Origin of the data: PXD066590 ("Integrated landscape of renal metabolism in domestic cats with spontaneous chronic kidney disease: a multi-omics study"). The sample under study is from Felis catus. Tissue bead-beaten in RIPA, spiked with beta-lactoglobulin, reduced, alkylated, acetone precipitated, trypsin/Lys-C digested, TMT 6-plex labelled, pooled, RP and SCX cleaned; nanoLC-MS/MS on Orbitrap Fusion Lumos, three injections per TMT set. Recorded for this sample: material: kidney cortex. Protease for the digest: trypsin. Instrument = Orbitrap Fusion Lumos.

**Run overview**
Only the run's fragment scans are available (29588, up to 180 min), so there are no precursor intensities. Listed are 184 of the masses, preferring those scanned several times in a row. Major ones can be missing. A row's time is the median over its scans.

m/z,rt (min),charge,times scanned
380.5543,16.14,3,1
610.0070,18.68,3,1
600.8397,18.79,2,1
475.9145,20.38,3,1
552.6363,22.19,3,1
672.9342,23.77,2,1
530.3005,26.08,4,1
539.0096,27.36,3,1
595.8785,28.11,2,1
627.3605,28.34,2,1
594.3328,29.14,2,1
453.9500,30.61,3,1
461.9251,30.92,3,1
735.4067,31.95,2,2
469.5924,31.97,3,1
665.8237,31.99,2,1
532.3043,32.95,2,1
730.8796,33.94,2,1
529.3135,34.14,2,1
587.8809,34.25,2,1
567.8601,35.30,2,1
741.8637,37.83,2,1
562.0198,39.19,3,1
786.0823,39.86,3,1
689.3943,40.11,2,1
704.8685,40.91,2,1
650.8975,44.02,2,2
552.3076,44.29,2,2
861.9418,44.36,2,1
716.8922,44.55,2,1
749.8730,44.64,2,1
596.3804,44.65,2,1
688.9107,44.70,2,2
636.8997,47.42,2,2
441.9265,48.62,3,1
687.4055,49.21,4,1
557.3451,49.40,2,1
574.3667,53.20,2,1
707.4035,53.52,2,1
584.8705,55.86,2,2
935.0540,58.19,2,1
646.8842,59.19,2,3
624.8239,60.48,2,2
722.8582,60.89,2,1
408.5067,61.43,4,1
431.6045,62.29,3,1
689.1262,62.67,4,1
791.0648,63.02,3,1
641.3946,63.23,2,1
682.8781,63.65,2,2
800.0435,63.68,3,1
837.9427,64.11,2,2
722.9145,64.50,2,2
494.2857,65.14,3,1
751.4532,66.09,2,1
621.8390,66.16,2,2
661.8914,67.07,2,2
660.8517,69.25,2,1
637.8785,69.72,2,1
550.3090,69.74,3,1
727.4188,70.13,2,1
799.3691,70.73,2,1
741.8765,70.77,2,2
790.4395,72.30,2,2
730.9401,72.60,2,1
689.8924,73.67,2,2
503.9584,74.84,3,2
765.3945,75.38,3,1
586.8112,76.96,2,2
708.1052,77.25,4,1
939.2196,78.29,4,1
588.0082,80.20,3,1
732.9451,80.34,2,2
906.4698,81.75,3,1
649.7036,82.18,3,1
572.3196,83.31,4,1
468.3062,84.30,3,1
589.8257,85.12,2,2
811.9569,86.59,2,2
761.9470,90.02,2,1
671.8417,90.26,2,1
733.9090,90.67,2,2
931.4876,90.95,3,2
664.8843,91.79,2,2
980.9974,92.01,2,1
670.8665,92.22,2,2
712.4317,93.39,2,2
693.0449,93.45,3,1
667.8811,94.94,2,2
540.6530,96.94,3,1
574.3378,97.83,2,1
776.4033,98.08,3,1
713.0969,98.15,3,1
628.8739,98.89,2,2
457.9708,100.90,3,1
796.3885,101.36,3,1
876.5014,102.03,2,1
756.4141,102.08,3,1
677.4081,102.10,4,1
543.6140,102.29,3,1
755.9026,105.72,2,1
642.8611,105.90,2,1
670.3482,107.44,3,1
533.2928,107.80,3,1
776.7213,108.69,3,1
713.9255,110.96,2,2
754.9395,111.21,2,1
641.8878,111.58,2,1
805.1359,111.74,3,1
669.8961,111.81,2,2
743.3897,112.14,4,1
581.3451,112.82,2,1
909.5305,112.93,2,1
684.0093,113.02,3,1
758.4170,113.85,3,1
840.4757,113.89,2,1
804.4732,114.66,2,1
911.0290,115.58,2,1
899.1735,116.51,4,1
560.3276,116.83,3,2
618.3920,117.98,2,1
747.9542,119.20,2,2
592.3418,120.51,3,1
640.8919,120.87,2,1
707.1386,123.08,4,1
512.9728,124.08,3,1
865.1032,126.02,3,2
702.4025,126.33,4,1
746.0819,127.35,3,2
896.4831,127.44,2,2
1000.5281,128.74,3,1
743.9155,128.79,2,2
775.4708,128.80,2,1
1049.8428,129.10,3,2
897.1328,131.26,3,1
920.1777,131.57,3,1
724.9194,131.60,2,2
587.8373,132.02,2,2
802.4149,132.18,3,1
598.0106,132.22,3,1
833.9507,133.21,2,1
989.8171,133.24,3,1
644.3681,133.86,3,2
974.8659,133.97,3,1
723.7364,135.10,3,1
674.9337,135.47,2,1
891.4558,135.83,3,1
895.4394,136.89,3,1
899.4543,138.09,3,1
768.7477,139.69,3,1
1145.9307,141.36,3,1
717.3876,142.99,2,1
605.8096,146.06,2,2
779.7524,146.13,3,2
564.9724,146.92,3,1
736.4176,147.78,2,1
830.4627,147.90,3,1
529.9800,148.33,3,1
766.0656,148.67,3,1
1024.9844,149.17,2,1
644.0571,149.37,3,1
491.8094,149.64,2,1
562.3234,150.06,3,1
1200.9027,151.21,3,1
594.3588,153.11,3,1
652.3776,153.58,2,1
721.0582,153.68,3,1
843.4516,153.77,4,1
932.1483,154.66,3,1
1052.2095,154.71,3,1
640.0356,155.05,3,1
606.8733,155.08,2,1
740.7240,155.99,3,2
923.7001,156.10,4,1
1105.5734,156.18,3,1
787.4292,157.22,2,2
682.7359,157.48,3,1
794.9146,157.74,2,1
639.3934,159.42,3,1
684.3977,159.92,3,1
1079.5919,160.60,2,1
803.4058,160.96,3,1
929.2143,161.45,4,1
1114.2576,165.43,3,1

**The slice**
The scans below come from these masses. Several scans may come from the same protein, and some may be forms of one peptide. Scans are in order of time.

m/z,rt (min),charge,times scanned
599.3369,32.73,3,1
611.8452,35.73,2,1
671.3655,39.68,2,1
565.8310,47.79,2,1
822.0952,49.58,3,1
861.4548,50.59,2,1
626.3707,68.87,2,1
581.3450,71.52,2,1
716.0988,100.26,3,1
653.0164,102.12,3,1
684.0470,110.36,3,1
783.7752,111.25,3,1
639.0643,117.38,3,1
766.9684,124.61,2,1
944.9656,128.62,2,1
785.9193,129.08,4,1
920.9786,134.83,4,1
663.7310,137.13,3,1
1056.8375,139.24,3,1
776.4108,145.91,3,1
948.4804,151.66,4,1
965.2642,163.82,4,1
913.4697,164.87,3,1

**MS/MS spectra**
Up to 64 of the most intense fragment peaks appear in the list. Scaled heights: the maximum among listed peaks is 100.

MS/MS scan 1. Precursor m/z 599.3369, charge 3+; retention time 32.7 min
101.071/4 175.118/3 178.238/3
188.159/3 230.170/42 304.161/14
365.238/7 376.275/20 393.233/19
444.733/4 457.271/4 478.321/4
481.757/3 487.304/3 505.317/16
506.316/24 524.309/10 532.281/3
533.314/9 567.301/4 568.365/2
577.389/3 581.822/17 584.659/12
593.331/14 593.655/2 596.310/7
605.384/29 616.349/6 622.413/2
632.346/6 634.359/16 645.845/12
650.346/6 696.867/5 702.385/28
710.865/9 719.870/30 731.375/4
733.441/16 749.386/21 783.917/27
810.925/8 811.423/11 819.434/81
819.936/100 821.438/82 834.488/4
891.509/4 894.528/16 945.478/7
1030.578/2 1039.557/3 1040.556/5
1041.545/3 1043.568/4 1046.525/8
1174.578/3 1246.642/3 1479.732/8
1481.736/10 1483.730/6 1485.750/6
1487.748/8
Proposed sequence: [TMT6plex]-YLVQTGRDEEK[TMT6plex] (99%)
From: Iron-responsive element-binding protein 1 (ACO1, A0ABI7X6T6)
Assignments: imm. Q 101.071 | cleaved tag 230.170 | a1 365.238 | y1 376.275 | b1 393.233 | y5-NH3++ 444.733 | a2 478.321 | y6++ 481.757 | y2-H2O 487.304 | y2 505.317 | b2 506.316 | b7++ 524.309 | y7++ 532.281 | a3 577.389 | b8++ 581.822 | p-H2O+++ 593.331 | p-NH3+++ 593.655 | y8++ 596.310 | b3 605.384 | y3-H2O 616.349 | y3 634.359 | y9++ 645.845 | y10++ 702.385 | b10++ 710.865 | y4-H2O 731.375 | b4 733.441 | y4 749.386 | b5 834.488 | b6 891.509 | y6-NH3 945.478 | b7-NH3 1030.578 | y7-NH3 1046.525 | y8-NH3 1174.578

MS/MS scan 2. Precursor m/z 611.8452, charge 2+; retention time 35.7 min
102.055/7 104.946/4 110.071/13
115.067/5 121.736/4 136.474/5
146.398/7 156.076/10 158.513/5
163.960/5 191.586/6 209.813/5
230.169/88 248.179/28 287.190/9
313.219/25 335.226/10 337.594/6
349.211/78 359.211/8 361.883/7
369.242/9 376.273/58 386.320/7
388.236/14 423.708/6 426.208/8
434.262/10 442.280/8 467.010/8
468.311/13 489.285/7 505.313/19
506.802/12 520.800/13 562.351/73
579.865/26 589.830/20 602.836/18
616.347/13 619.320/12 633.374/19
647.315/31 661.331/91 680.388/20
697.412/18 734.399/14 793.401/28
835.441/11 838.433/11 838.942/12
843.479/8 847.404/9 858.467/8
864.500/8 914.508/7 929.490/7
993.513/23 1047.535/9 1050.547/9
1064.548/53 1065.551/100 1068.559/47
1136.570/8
Proposed sequence: [TMT6plex]-GTTGDWK[TMT6plex] (99%)
From: Sulfotransferase (SULT1B1, M3W895)
Assignments: cleaved tag 230.169 | b1 287.190 | y1 376.273 | b2 388.236 | b3 489.285 | y2 562.351 | p-H2O++ 602.836 | b5 661.331 | y4 734.399 | y5 835.441 | b6 847.404

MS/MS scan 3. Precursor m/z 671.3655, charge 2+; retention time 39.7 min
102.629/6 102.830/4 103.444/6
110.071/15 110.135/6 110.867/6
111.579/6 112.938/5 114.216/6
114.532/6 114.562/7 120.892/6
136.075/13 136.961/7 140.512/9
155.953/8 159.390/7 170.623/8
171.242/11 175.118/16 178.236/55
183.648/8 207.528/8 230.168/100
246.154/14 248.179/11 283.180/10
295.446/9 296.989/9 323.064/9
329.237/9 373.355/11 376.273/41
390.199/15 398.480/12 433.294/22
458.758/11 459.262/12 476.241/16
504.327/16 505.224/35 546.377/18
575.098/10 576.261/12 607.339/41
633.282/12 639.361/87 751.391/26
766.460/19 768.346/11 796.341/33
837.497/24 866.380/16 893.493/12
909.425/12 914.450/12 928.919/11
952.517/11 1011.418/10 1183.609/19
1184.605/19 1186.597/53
Proposed sequence: [TMT6plex]-C[Carbamidomethyl]DAGYIGK[TMT6plex] (99%)
From: Integrin beta (ITGB2, A0ABI7ZVN3)
Assignments: imm. Y 136.075 | cleaved tag 230.168 | y1 376.273 | b1 390.199 | y2 433.294 | b2 505.224 | y3 546.377 | b3 576.261 | b4 633.282 | y5 766.460 | a5 768.346 | b5 796.341 | y6 837.497 | b6 909.425 | y7 952.517

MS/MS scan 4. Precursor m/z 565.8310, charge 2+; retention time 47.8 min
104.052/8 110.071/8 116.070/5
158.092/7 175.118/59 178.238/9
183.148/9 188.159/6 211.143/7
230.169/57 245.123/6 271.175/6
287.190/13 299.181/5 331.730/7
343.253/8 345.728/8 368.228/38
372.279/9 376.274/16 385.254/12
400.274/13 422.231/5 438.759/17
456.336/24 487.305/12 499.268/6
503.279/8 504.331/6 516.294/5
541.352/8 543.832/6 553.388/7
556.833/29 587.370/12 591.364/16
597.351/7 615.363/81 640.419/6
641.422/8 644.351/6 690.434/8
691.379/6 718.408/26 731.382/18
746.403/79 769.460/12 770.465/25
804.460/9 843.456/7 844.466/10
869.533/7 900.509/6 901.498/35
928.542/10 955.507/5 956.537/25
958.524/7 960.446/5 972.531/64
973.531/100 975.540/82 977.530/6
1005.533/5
Proposed sequence: [TMT6plex]-GISQMPLR (99%)
From: Bifunctional purine biosynthesis protein ATIC (ATIC, A0ABI7ZRX7)
Assignments: imm. M 104.052 | y1-NH3 158.092 | y1 175.118 | cleaved tag 230.169 | y2-NH3 271.175 | b1 287.190 | y3-NH3 368.228 | a2 372.279 | y3 385.254 | b2 400.274 | b3 487.305 | y4-NH3 499.268 | y4 516.294 | a4 587.370 | b4-H2O 597.351 | b4 615.363 | y5 644.351 | a5 718.408 | y6 731.382 | b5 746.403 | b6 843.456 | y7 844.466 | a7 928.542 | b7 956.537

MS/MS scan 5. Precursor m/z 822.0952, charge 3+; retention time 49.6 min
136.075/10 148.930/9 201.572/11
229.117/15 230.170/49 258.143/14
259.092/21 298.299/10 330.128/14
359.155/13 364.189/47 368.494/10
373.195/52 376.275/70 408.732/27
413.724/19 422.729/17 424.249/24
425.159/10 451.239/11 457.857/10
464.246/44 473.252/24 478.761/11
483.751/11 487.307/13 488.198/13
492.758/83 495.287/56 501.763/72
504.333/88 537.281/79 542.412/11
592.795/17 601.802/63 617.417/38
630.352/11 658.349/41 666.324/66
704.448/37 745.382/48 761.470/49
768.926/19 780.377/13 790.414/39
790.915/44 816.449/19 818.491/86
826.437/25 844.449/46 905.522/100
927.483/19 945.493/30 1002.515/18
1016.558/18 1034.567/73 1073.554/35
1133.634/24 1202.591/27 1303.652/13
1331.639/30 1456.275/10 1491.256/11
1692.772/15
Proposed sequence: [TMT6plex]-GHAYSVTGAEEVESGGSLQK[TMT6plex] (99%)
From: Calpain-2 catalytic subunit (CAPN2, A0ABI7WJN4)
Assignments: imm. Y 136.075 | int(EV) 229.117 | cleaved tag 230.170 | int(VTG) 258.143 | int(EE) 259.092 | int(AEE) 330.128 | int(TGAE) 359.155 | b5-H2O++ 364.189 | b5++ 373.195 | y1 376.275 | b6-H2O++ 413.724 | b6++ 422.729 | b2 424.249 | b7-H2O++ 464.246 | b7++ 473.252 | y2-NH3 487.307 | b8-H2O++ 492.758 | b3 495.287 | b8++ 501.763 | y2 504.333 | b9++ 537.281 | b10-H2O++ 592.795 | b10++ 601.802 | y3 617.417 | a4 630.352 | b4 658.349 | b11++ 666.324 | y4 704.448 | b5 745.382 | y5 761.470 | b13++ 780.377 | a6 816.449 | y6 818.491 | b6-H2O 826.437 | b6 844.449 | y7 905.522 | b7-H2O 927.483 | b7 945.493 | b8 1002.515 | y8-H2O 1016.558 | y8 1034.567 | b9 1073.554 | y9 1133.634 | b10 1202.591 | a11 1303.652 | b11 1331.639

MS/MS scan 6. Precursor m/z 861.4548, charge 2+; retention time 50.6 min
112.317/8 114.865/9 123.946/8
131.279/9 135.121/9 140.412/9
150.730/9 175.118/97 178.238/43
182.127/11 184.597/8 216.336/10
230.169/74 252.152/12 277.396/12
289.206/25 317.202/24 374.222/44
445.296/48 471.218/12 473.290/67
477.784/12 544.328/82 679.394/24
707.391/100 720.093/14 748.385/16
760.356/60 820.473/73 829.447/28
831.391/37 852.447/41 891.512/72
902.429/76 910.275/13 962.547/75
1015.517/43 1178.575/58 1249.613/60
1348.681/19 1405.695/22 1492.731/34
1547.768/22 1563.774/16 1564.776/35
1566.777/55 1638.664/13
Proposed sequence: [TMT6plex]-SGVAYIAAPSGSAADR (99%)
From: Bifunctional purine biosynthesis protein ATIC (ATIC, A0ABI7ZRX7)
Assignments: y1 175.118 | cleaved tag 230.169 | a1 289.206 | b1 317.202 | b2 374.222 | a3 445.296 | int(PSGSAA) 471.218 | b3 473.290 | b4 544.328 | a5 679.394 | b5 707.391 | y8 760.356 | b6 820.473 | y9 831.391 | p-H2O++ 852.447 | b7 891.512 | y10 902.429 | b8 962.547 | y11 1015.517 | y12 1178.575 | y13 1249.613 | y14 1348.681 | y15 1405.695

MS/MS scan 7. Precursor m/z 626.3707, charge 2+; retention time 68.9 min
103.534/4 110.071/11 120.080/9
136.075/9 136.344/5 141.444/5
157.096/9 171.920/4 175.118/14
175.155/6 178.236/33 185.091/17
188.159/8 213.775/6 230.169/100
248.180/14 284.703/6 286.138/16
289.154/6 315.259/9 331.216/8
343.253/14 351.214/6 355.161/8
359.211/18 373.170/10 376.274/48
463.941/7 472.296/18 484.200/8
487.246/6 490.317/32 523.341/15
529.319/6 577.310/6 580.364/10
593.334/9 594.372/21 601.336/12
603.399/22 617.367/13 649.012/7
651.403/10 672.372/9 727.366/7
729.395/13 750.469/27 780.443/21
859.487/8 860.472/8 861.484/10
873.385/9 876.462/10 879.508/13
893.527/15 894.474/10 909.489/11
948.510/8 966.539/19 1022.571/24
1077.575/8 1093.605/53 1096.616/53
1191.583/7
Proposed sequence: [TMT6plex]-LEEAGFK[TMT6plex] (99%)
From: Calpain-2 catalytic subunit (CAPN2, A0ABI7WJN4)
Assignments: imm. F 120.080 | cleaved tag 230.169 | a1 315.259 | b1 343.253 | y1 376.274 | b2 472.296 | y2 523.341 | y3 580.364 | b3 601.336 | p-H2O++ 617.367 | y4 651.403 | b4 672.372 | b5 729.395 | y5 780.443 | b6 876.462 | y6 909.489

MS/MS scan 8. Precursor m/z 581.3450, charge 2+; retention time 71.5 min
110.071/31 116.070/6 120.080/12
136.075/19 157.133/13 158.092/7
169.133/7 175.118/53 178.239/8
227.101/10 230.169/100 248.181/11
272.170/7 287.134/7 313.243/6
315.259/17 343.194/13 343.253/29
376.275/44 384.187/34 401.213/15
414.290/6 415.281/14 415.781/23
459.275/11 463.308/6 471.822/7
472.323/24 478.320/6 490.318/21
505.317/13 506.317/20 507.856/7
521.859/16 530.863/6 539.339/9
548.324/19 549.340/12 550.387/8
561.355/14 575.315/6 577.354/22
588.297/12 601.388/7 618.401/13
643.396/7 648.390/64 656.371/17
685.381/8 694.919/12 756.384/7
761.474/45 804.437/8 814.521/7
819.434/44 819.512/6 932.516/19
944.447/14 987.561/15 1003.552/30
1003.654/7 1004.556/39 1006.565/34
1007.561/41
Proposed sequence: [TMT6plex]-LYAALPER (99%)
From: Type I iodothyronine deiodinase (DIO1, Q6V915)
Assignments: imm. Y 136.075 | y1-NH3 158.092 | y1 175.118 | cleaved tag 230.169 | y2-NH3 287.134 | a1 315.259 | b1 343.253 | y3-NH3 384.187 | y3 401.213 | a2 478.320 | b2 506.317 | b3 577.354 | b4 648.390 | y6 656.371 | b5 761.474 | y7 819.434 | b7 987.561

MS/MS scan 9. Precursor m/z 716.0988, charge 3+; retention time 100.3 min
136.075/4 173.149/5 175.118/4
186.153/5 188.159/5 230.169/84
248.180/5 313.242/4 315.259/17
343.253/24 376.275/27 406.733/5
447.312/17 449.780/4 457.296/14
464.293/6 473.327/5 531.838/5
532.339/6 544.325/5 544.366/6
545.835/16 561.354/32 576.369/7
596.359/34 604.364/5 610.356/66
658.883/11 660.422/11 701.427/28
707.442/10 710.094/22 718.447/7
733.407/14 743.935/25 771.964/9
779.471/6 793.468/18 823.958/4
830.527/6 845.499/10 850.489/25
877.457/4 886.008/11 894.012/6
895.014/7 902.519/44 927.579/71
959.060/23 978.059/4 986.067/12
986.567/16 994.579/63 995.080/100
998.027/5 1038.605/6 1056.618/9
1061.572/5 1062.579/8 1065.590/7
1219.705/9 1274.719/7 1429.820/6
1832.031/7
Proposed sequence: [TMT6plex]-INFEK[TMT6plex]EPLGVNAK[TMT6plex] (99%)
From: Iron-responsive element-binding protein 1 (ACO1, A0ABI7X6T6)
Assignments: cleaved tag 230.169 | a1 315.259 | b1 343.253 | y1 376.275 | y2 447.312 | b2 457.296 | y7++ 464.293 | y3-NH3 544.325 | b5++ 545.835 | y3 561.354 | a3 576.369 | b3 604.364 | b6++ 610.356 | b7++ 658.883 | y4 660.422 | y9++ 707.442 | p-H2O+++ 710.094 | b4 733.407 | b9++ 743.935 | y10++ 771.964 | b10++ 793.468 | y6 830.527 | y11++ 845.499 | b11++ 850.489 | b12++ 886.008 | y12-NH3++ 894.012 | y12++ 902.519 | y7 927.579 | y8-H2O 1038.605 | y8 1056.618 | b6 1219.705

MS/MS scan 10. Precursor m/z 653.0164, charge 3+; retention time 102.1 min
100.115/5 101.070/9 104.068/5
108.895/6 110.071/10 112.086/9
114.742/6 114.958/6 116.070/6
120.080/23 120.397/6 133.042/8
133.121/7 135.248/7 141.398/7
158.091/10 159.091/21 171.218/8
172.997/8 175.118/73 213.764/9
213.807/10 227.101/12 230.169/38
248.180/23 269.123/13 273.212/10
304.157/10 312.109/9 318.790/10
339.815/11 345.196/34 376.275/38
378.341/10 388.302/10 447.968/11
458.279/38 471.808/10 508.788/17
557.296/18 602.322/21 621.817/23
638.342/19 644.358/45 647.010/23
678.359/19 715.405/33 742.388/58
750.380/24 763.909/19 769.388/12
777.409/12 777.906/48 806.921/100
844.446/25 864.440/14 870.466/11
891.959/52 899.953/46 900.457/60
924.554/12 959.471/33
Proposed sequence: [TMT6plex]-DIWPTRDEIQAVER (99%)
From: Iron-responsive element-binding protein 1 (ACO1, A0ABI7X6T6)
Assignments: imm. Q 101.070 | imm. R-NH3 112.086 | y1-NH3 158.091 | imm. W 159.091 | y1 175.118 | cleaved tag 230.169 | y2 304.157 | b1 345.196 | b2 458.279 | b7++ 557.296 | y5 602.322 | b8++ 621.817 | b3 644.358 | p-H2O+++ 647.010 | b9++ 678.359 | y6 715.405 | b10++ 742.388 | y12++ 750.380 | b11-NH3++ 769.388 | b11++ 777.906 | y13++ 806.921 | y7 844.446 | b13++ 891.959 | y8 959.471

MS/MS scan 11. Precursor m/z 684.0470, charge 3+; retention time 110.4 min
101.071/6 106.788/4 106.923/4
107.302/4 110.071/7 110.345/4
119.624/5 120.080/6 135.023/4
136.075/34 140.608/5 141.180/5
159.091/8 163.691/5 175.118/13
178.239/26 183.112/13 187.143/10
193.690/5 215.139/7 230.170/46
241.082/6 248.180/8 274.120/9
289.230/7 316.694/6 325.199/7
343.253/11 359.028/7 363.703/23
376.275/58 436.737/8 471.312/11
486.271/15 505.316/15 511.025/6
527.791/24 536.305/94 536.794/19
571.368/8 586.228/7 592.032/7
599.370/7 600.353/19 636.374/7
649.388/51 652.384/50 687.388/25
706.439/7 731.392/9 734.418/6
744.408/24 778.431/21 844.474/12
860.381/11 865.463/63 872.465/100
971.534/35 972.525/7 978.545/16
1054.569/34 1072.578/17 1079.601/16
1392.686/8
Proposed sequence: [TMT6plex]-LQESGQVTISELC[Carbamidomethyl]K[TMT6plex] (99%)
From: E3 UFM1-protein ligase 1 (UFL1, A0ABI7WWD3)
Assignments: imm. Q 101.071 | int(TI-CO) 187.143 | int(TI) 215.139 | cleaved tag 230.170 | int(LC[Carbamidomethyl]) 274.120 | y3++ 325.199 | b1 343.253 | y1 376.275 | b2 471.312 | y2 536.305 | b3 600.353 | y3 649.388 | b4 687.388 | b5 744.408 | y4 778.431 | a6 844.474 | y5 865.463 | b6 872.465 | b7 971.534 | y6 978.545 | b8-H2O 1054.569 | b8 1072.578 | y7 1079.601

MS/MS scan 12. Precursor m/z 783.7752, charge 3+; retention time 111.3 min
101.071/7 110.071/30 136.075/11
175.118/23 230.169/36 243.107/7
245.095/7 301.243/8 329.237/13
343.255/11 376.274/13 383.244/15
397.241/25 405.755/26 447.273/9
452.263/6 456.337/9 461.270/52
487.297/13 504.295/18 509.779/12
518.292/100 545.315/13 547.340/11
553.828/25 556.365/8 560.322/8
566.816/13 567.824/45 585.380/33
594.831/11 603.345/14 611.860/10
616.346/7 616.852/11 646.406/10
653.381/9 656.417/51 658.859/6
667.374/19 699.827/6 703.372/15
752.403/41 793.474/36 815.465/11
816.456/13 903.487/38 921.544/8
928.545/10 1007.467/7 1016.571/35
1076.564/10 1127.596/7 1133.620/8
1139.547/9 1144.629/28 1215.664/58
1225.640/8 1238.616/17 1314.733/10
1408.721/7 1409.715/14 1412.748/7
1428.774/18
Proposed sequence: [TMT6plex]-ILEAHQNVAQLSLSEAQLR (99%)
From: PH domain-containing protein (FERMT3, A0ABI8AMF2)
Assignments: imm. Q 101.071 | imm. H 110.071 | y1 175.118 | cleaved tag 230.169 | int(QN) 243.107 | b1 343.255 | b5++ 397.241 | b6-H2O++ 452.263 | b2 456.337 | b6++ 461.270 | y4 487.297 | b7-NH3++ 509.779 | b7++ 518.292 | b8++ 567.824 | b3 585.380 | b9-NH3++ 594.831 | b9++ 603.345 | b4 656.417 | b10-NH3++ 658.859 | b10++ 667.374 | y6 703.372 | b5 793.474 | b13-NH3++ 815.465 | y7 816.456 | y8 903.487 | y9 1016.571 | y10-NH3 1127.596 | y10 1144.629 | y11 1215.664 | y12 1314.733 | y13 1428.774
Probable co-eluting peptide: [TMT6plex]-VVGAMQLYSVDR (2+, m/z 783.93): b4 556.365 | b7 928.545 | y10 1139.547 | y11 1238.616

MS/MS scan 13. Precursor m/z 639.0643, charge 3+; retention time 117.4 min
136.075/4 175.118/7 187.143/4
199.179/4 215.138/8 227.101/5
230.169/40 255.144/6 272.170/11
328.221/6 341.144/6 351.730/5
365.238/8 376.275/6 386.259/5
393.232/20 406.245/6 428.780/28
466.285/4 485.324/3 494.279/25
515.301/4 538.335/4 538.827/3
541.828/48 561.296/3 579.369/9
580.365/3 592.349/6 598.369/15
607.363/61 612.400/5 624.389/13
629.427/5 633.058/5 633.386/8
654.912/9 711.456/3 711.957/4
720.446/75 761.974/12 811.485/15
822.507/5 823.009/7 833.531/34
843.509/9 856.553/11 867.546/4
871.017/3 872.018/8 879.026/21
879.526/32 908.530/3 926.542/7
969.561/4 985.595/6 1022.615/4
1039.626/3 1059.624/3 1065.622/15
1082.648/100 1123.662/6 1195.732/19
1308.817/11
Proposed sequence: [TMT6plex]-YTIIIPENLK[TMT6plex]PR (99%)
From: Iron-responsive element-binding protein 1 (ACO1, A0ABI7X6T6)
Assignments: imm. Y 136.075 | y1 175.118 | int(TI-CO) 187.143 | int(TI) 215.138 | int(PE) 227.101 | cleaved tag 230.169 | y2-NH3 255.144 | y2 272.170 | int(TII) 328.221 | int(PEN) 341.144 | a1 365.238 | b1 393.232 | y5++ 428.780 | a2 466.285 | b2 494.279 | y7++ 541.828 | a3 579.369 | y8++ 598.369 | b3 607.363 | y3-NH3 612.400 | y3 629.427 | p-H2O+++ 633.058 | p-NH3+++ 633.386 | y9++ 654.912 | y10++ 711.456 | y10++ M+1 711.957 | b4 720.446 | y11++ 761.974 | int(PENLK[TMT6plex]) 811.485 | b10++ 822.507 | b10++ M+1 823.009 | b5 833.531 | y5 856.553 | int(PENLK[TMT6plex]P) 908.530 | y6 985.595 | b7 1059.624 | y7-NH3 1065.622 | y7 1082.648 | y8 1195.732 | y9 1308.817

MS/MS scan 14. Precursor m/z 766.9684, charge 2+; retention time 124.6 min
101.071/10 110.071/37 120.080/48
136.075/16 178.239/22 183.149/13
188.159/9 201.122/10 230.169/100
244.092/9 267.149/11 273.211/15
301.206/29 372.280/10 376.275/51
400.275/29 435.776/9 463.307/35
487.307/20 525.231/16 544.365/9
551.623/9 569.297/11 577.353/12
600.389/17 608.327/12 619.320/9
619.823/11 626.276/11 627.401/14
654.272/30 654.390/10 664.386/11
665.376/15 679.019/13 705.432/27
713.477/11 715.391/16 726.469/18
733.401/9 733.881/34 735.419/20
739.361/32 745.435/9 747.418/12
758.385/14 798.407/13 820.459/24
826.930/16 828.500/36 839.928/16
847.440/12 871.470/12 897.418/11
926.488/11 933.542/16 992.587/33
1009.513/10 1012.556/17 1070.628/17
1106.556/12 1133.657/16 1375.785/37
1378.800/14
Proposed sequence: [TMT6plex]-AVSLIDLESK[TMT6plex] (99%)
From: SH3 domain-containing protein (EPS8, A0ABI7Z1D7)
Assignments: cleaved tag 230.169 | a1 273.211 | b1 301.206 | a2 372.280 | y1 376.275 | b2 400.275 | y2 463.307 | b3 487.307 | b4 600.389 | y4 705.432 | b5 713.477 | y5 820.459 | b6 828.500 | y6 933.542 | b8 1070.628 | y8 1133.657

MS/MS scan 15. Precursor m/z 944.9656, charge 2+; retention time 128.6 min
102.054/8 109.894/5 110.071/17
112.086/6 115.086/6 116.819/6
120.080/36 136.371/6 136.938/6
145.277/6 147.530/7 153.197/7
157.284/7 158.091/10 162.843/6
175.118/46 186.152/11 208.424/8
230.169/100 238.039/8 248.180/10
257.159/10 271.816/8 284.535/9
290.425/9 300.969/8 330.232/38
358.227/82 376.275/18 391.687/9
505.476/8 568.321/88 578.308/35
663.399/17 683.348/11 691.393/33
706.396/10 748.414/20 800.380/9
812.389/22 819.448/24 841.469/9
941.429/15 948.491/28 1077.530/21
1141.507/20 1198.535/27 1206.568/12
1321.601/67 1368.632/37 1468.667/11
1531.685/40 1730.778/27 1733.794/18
Proposed sequence: [TMT6plex]-QYGLGAEEEDFFVR (99%)
From: Peroxisomal biogenesis factor 11 gamma (PEX11G, A0ABI8AIG0)
Assignments: imm. E 102.054 | imm. R-NH3 112.086 | imm. F 120.080 | y1-NH3 158.091 | y1 175.118 | cleaved tag 230.169 | y2-NH3 257.159 | a1 330.232 | b1 358.227 | y4 568.321 | b3 578.308 | a4 663.399 | y5 683.348 | b4 691.393 | b5 748.414 | y6 812.389 | b6 819.448 | y7 941.429 | b7 948.491 | b8 1077.530 | y9 1141.507 | y10 1198.535 | b9 1206.568 | b10 1321.601 | y12 1368.632 | b11 1468.667 | y13 1531.685

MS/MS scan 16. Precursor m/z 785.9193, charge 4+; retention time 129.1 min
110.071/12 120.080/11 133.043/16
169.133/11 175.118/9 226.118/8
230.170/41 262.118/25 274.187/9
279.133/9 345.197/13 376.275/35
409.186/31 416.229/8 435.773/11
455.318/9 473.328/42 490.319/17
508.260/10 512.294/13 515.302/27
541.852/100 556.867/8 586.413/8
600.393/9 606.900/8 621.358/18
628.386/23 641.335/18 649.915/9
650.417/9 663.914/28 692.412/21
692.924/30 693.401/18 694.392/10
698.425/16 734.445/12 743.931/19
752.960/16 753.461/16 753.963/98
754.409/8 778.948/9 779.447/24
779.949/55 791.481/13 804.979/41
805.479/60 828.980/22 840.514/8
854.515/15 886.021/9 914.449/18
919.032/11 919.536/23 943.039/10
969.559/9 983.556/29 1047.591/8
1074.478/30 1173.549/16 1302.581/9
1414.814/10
Proposed sequence: [TMT6plex]-DLGIPK[TMT6plex]PFGPQVEEVC[Carbamidomethyl]C[Carbamidomethyl]LETHVR selected as M+2 (99%)
From: Protein-arginine deiminase (PADI2, A0ABI8AK59)
Assignments: imm. H 110.071 | imm. F 120.080 | imm. C(cam) 133.043 | y1 175.118 | cleaved tag 230.170 | y2 274.187 | b1 345.197 | y4 512.294 | b3 515.302 | b6++ 541.852 | a4 600.393 | b4 628.386 | y5 641.335 | b8++ 663.914 | b11++ 804.979 | b11++ M+1 805.479 | b12++ 854.515 | y7 914.449 | b13++ 919.032 | b13++ M+1 919.536 | b14++ 983.556 | y8 1074.478 | y9 1173.549 | y10 1302.581

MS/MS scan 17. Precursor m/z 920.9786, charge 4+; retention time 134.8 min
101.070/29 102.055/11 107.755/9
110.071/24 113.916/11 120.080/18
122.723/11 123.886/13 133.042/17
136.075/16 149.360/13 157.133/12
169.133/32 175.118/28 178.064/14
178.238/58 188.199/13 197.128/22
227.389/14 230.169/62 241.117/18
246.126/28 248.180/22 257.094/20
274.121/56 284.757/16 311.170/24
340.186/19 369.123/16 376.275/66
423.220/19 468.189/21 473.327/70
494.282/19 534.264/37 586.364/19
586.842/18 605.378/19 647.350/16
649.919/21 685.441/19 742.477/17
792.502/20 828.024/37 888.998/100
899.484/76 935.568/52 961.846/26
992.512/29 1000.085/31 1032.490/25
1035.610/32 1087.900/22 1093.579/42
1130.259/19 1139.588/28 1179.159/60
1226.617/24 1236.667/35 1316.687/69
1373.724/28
Proposed sequence: unassigned

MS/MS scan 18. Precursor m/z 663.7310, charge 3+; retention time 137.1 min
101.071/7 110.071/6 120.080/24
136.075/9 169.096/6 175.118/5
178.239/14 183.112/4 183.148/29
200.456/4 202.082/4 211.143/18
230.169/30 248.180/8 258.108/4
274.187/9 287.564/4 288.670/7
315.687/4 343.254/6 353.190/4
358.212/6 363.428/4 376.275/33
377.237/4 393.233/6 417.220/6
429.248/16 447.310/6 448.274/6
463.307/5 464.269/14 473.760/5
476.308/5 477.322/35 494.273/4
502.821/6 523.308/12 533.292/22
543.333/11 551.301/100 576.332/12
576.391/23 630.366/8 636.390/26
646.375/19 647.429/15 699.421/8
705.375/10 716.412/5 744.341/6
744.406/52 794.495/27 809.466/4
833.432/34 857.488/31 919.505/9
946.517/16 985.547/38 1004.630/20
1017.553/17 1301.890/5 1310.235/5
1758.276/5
Proposed sequence: [TMT6plex]-LAESNIQPIFAVTK[TMT6plex] (99%)
From: Integrin beta (ITGB2, A0ABI7ZVN3)
Assignments: imm. Q 101.071 | imm. F 120.080 | cleaved tag 230.169 | b1 343.254 | int(PIF) 358.212 | y1 376.275 | int(PIFA) 429.248 | y2 477.322 | y7++ 502.821 | b3 543.333 | y3 576.391 | b4 630.366 | y4 647.429 | a5 716.412 | b5 744.406 | y5 794.495 | b6 857.488 | b7 985.547 | y7 1004.630

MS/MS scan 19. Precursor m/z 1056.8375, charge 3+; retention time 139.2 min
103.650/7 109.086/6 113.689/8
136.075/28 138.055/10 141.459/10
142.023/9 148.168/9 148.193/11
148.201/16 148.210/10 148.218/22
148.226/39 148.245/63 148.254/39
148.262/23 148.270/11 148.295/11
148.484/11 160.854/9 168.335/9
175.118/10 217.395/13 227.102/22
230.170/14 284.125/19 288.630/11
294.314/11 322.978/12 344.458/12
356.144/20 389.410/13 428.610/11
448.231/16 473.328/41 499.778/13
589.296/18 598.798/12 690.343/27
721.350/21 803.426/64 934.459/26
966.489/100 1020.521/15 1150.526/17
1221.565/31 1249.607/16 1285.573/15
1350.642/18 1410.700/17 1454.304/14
Proposed sequence: [TMT6plex]-NMNTLYPDATPEELQATDNVC[Carbamidomethyl]IIC[Carbamidomethyl]R selected as M+1 (98%)
From: RING-type E3 ubiquitin transferase (SYVN1, A0ABI7ZUI2)
Assignments: imm. Y 136.075 | y1 175.118 | cleaved tag 230.170 | int(PDA) 284.125 | int(PEE) 356.144 | y3 448.231 | b3 589.296 | b4 690.343 | y5 721.350 | b5 803.426 | y7 934.459 | b6 966.489 | y9 1150.526 | y10 1221.565 | b9 1249.607 | b10 1350.642

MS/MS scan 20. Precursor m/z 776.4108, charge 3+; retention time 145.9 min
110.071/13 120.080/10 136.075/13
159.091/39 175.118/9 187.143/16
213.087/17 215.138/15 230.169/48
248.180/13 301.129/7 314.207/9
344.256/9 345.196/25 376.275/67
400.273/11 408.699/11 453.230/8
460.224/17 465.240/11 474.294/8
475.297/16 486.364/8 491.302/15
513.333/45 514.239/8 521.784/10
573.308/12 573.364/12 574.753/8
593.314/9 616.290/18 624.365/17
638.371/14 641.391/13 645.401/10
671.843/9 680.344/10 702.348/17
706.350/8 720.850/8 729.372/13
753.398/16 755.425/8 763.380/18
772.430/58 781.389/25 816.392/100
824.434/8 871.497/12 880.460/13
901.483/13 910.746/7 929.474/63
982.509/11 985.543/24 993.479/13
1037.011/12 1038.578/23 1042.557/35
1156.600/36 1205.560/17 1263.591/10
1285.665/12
Proposed sequence: [TMT6plex]-N[Deamidated]DIENILNWNVMQHK[TMT6plex] (99%)
From: Iron-responsive element-binding protein 1 (ACO1, A0ABI7X6T6)
Assignments: imm. H 110.071 | imm. W 159.091 | cleaved tag 230.169 | int(NW) 301.129 | b1 345.196 | y1 376.275 | b2 460.224 | y2 513.333 | int(NWNV) 514.239 | b3 573.308 | y3-NH3 624.365 | y3 641.391 | b4 702.348 | y4 772.430 | b5 816.392 | y5 871.497 | a6 901.483 | b6 929.474 | y6 985.543 | b7 1042.557 | b8 1156.600 | y8 1285.665

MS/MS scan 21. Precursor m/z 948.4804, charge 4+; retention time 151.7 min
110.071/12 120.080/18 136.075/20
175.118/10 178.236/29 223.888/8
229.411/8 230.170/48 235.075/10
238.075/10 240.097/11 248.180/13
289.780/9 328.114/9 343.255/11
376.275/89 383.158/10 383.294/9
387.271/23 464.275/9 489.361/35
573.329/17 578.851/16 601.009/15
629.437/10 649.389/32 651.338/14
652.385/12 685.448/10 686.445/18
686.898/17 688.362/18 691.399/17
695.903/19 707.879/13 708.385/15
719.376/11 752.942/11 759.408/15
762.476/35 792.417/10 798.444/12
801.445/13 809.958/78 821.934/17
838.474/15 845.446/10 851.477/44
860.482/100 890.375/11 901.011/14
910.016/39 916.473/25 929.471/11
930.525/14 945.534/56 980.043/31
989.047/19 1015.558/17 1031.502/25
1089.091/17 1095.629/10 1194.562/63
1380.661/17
Proposed sequence: [TMT6plex]-TEEK[TMT6plex]PIFSLDTVASAESM[Oxidation]SVYDDIDADVLR (99%)
From: ATP synthase subunit gamma (ATP5F1C, A0ABI7YGW2)
Assignments: imm. F 120.080 | imm. Y 136.075 | y1 175.118 | cleaved tag 230.170 | int(SM[Oxidation]) 235.075 | y3 387.271 | y5 573.329 | b6++ 578.851 | b7++ 652.385 | b8-H2O++ 686.898 | y6 688.362 | b8++ 695.903 | y7 801.445 | b10++ 809.958 | b11-H2O++ 851.477 | b11++ 860.482 | b12-H2O++ 901.011 | b12++ 910.016 | y8 916.473 | b13++ 945.534 | b14-H2O++ 980.043 | b14++ 989.047 | b15-H2O++ 1015.558 | y9 1031.502 | b16++ 1089.091 | y10 1194.562 | y12 1380.661

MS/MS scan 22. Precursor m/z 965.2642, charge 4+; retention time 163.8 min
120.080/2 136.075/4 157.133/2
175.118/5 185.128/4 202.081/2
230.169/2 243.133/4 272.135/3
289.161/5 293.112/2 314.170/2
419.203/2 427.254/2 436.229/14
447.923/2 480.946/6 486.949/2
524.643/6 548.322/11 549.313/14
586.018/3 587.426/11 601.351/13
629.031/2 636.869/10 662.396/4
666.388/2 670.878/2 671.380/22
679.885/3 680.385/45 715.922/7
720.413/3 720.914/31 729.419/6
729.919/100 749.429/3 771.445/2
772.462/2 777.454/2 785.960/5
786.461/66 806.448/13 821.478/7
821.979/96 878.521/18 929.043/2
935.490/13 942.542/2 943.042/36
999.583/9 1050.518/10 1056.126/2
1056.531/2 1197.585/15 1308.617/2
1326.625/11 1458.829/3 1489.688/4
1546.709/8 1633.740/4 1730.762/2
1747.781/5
Proposed sequence: [TMT6plex]-K[TMT6plex]PPTFGDASVIALELLNSGYEFDEGSIIFNR (99%)
From: ATP synthase subunit gamma (ATP5F1C, A0ABI7YGW2)
Assignments: imm. F 120.080 | imm. Y 136.075 | int(IA-CO) 157.133 | y1 175.118 | int(IA) 185.128 | int(NS) 202.081 | cleaved tag 230.169 | int(LE) 243.133 | y2-NH3 272.135 | y2 289.161 | int(YE) 293.112 | int(ALE) 314.170 | y3-NH3 419.203 | int(IALE) 427.254 | y3 436.229 | y4 549.313 | b1 587.426 | b7++ 601.351 | b8++ 636.869 | y5 662.396 | b9-H2O++ 671.380 | b9++ 680.385 | b10-H2O++ 720.914 | b10++ 729.919 | y6 749.429 | b11-H2O++ 777.454 | b11++ 786.461 | y7 806.448 | b12++ 821.979 | b13++ 878.521 | y8 935.490 | b14++ 943.042 | b15++ 999.583 | y9 1050.518 | b16++ 1056.126 | y10 1197.585 | y11-H2O 1308.617 | y11 1326.625 | b10 1458.829 | y12 1489.688 | y13 1546.709 | y14 1633.740 | y15-NH3 1730.762 | y15 1747.781

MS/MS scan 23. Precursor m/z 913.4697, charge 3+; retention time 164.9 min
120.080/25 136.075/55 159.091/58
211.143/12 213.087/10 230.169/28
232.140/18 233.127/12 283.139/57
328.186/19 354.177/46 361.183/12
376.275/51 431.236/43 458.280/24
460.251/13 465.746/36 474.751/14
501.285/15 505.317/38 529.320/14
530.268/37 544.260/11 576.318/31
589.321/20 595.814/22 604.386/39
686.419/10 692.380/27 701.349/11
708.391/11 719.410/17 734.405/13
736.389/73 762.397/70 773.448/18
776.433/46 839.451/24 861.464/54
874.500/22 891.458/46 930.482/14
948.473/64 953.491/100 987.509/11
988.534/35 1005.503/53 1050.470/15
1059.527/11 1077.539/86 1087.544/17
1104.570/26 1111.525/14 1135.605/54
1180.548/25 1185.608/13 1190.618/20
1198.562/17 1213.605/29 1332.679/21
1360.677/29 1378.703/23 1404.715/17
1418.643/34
Proposed sequence: [TMT6plex]-SGTTWVSEIVDMVVNN[Deamidated]GDVEK[TMT6plex] (99%)
From: Sulfotransferase (SULT1B1, M3W895)
Assignments: imm. W 159.091 | cleaved tag 230.169 | int(IVD) 328.186 | y1 376.275 | y2 505.317 | b4 576.318 | y3 604.386 | y4 719.410 | a5 734.405 | b5 762.397 | y5 776.433 | b6 861.464 | y6 891.458 | b7-H2O 930.482 | y7 1005.503 | b8-H2O 1059.527 | b8 1077.539 | y8-NH3 1087.544 | y8 1104.570 | b9 1190.618 | b11 1404.715

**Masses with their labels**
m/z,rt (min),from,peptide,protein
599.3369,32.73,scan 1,[TMT6plex]-YLVQTGRDEEK[TMT6plex],ACO1
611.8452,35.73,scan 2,[TMT6plex]-GTTGDWK[TMT6plex],SULT1B1
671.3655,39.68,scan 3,[TMT6plex]-C[Carbamidomethyl]DAGYIGK[TMT6plex],ITGB2
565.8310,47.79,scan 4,[TMT6plex]-GISQMPLR,ATIC
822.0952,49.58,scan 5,[TMT6plex]-GHAYSVTGAEEVESGGSLQK[TMT6plex],CAPN2
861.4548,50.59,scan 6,[TMT6plex]-SGVAYIAAPSGSAADR,ATIC
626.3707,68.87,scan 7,[TMT6plex]-LEEAGFK[TMT6plex],CAPN2
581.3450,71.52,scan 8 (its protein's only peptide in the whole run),[TMT6plex]-LYAALPER,DIO1 (rests on one peptide)
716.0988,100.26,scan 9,[TMT6plex]-INFEK[TMT6plex]EPLGVNAK[TMT6plex],ACO1
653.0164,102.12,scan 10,[TMT6plex]-DIWPTRDEIQAVER,ACO1
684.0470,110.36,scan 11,[TMT6plex]-LQESGQVTISELC[Carbamidomethyl]K[TMT6plex],UFL1
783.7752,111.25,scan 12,[TMT6plex]-ILEAHQNVAQLSLSEAQLR,FERMT3
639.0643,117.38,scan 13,[TMT6plex]-YTIIIPENLK[TMT6plex]PR,ACO1
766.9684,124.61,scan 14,[TMT6plex]-AVSLIDLESK[TMT6plex],EPS8
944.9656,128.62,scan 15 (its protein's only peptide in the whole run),[TMT6plex]-QYGLGAEEEDFFVR,PEX11G (rests on one peptide)
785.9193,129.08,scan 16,[TMT6plex]-DLGIPK[TMT6plex]PFGPQVEEVC[Carbamidomethyl]C[Carbamidomethyl]LETHVR selected as M+2,PADI2
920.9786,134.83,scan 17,unknown,-
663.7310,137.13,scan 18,[TMT6plex]-LAESNIQPIFAVTK[TMT6plex],ITGB2
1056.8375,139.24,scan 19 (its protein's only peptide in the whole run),[TMT6plex]-NMNTLYPDATPEELQATDNVC[Carbamidomethyl]IIC[Carbamidomethyl]R selected as M+1,SYVN1 (rests on one peptide)
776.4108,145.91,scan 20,[TMT6plex]-N[Deamidated]DIENILNWNVMQHK[TMT6plex],ACO1
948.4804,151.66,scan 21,[TMT6plex]-TEEK[TMT6plex]PIFSLDTVASAESM[Oxidation]SVYDDIDADVLR,ATP5F1C
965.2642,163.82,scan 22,[TMT6plex]-K[TMT6plex]PPTFGDASVIALELLNSGYEFDEGSIIFNR,ATP5F1C
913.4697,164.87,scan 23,[TMT6plex]-SGTTWVSEIVDMVVNN[Deamidated]GDVEK[TMT6plex],SULT1B1

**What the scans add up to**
- Scans 1, 9, 10, 13 and 20: 5 peptides of Iron-responsive element-binding protein 1 (ACO1, A0ABI7X6T6). These scans cover residues 58-72, 319-329, 601-613, 621-634 and 868-879 of its 922 residues.
- Scans 2 and 23: 2 peptides of Sulfotransferase (SULT1B1, M3W895). These scans cover residues 49-69 and 260-266 of its 296 residues.
- Scans 3 and 18: 2 peptides of Integrin beta (ITGB2, A0ABI7ZVN3). These scans cover residues 328-341 and 489-496 of its 787 residues.
- Scans 4 and 6: 2 peptides of Bifunctional purine biosynthesis protein ATIC (ATIC, A0ABI7ZRX7). These scans cover residues 200-207 and 554-569 of its 592 residues.
- Scans 5 and 7: 2 peptides of Calpain-2 catalytic subunit (CAPN2, A0ABI7WJN4). These scans cover residues 261-280 and 631-637 of its 804 residues.
- Scans 21 and 22: 2 peptides of ATP synthase subunit gamma (ATP5F1C, A0ABI7YGW2). These scans cover residues 159-189 and 198-227 of its 298 residues.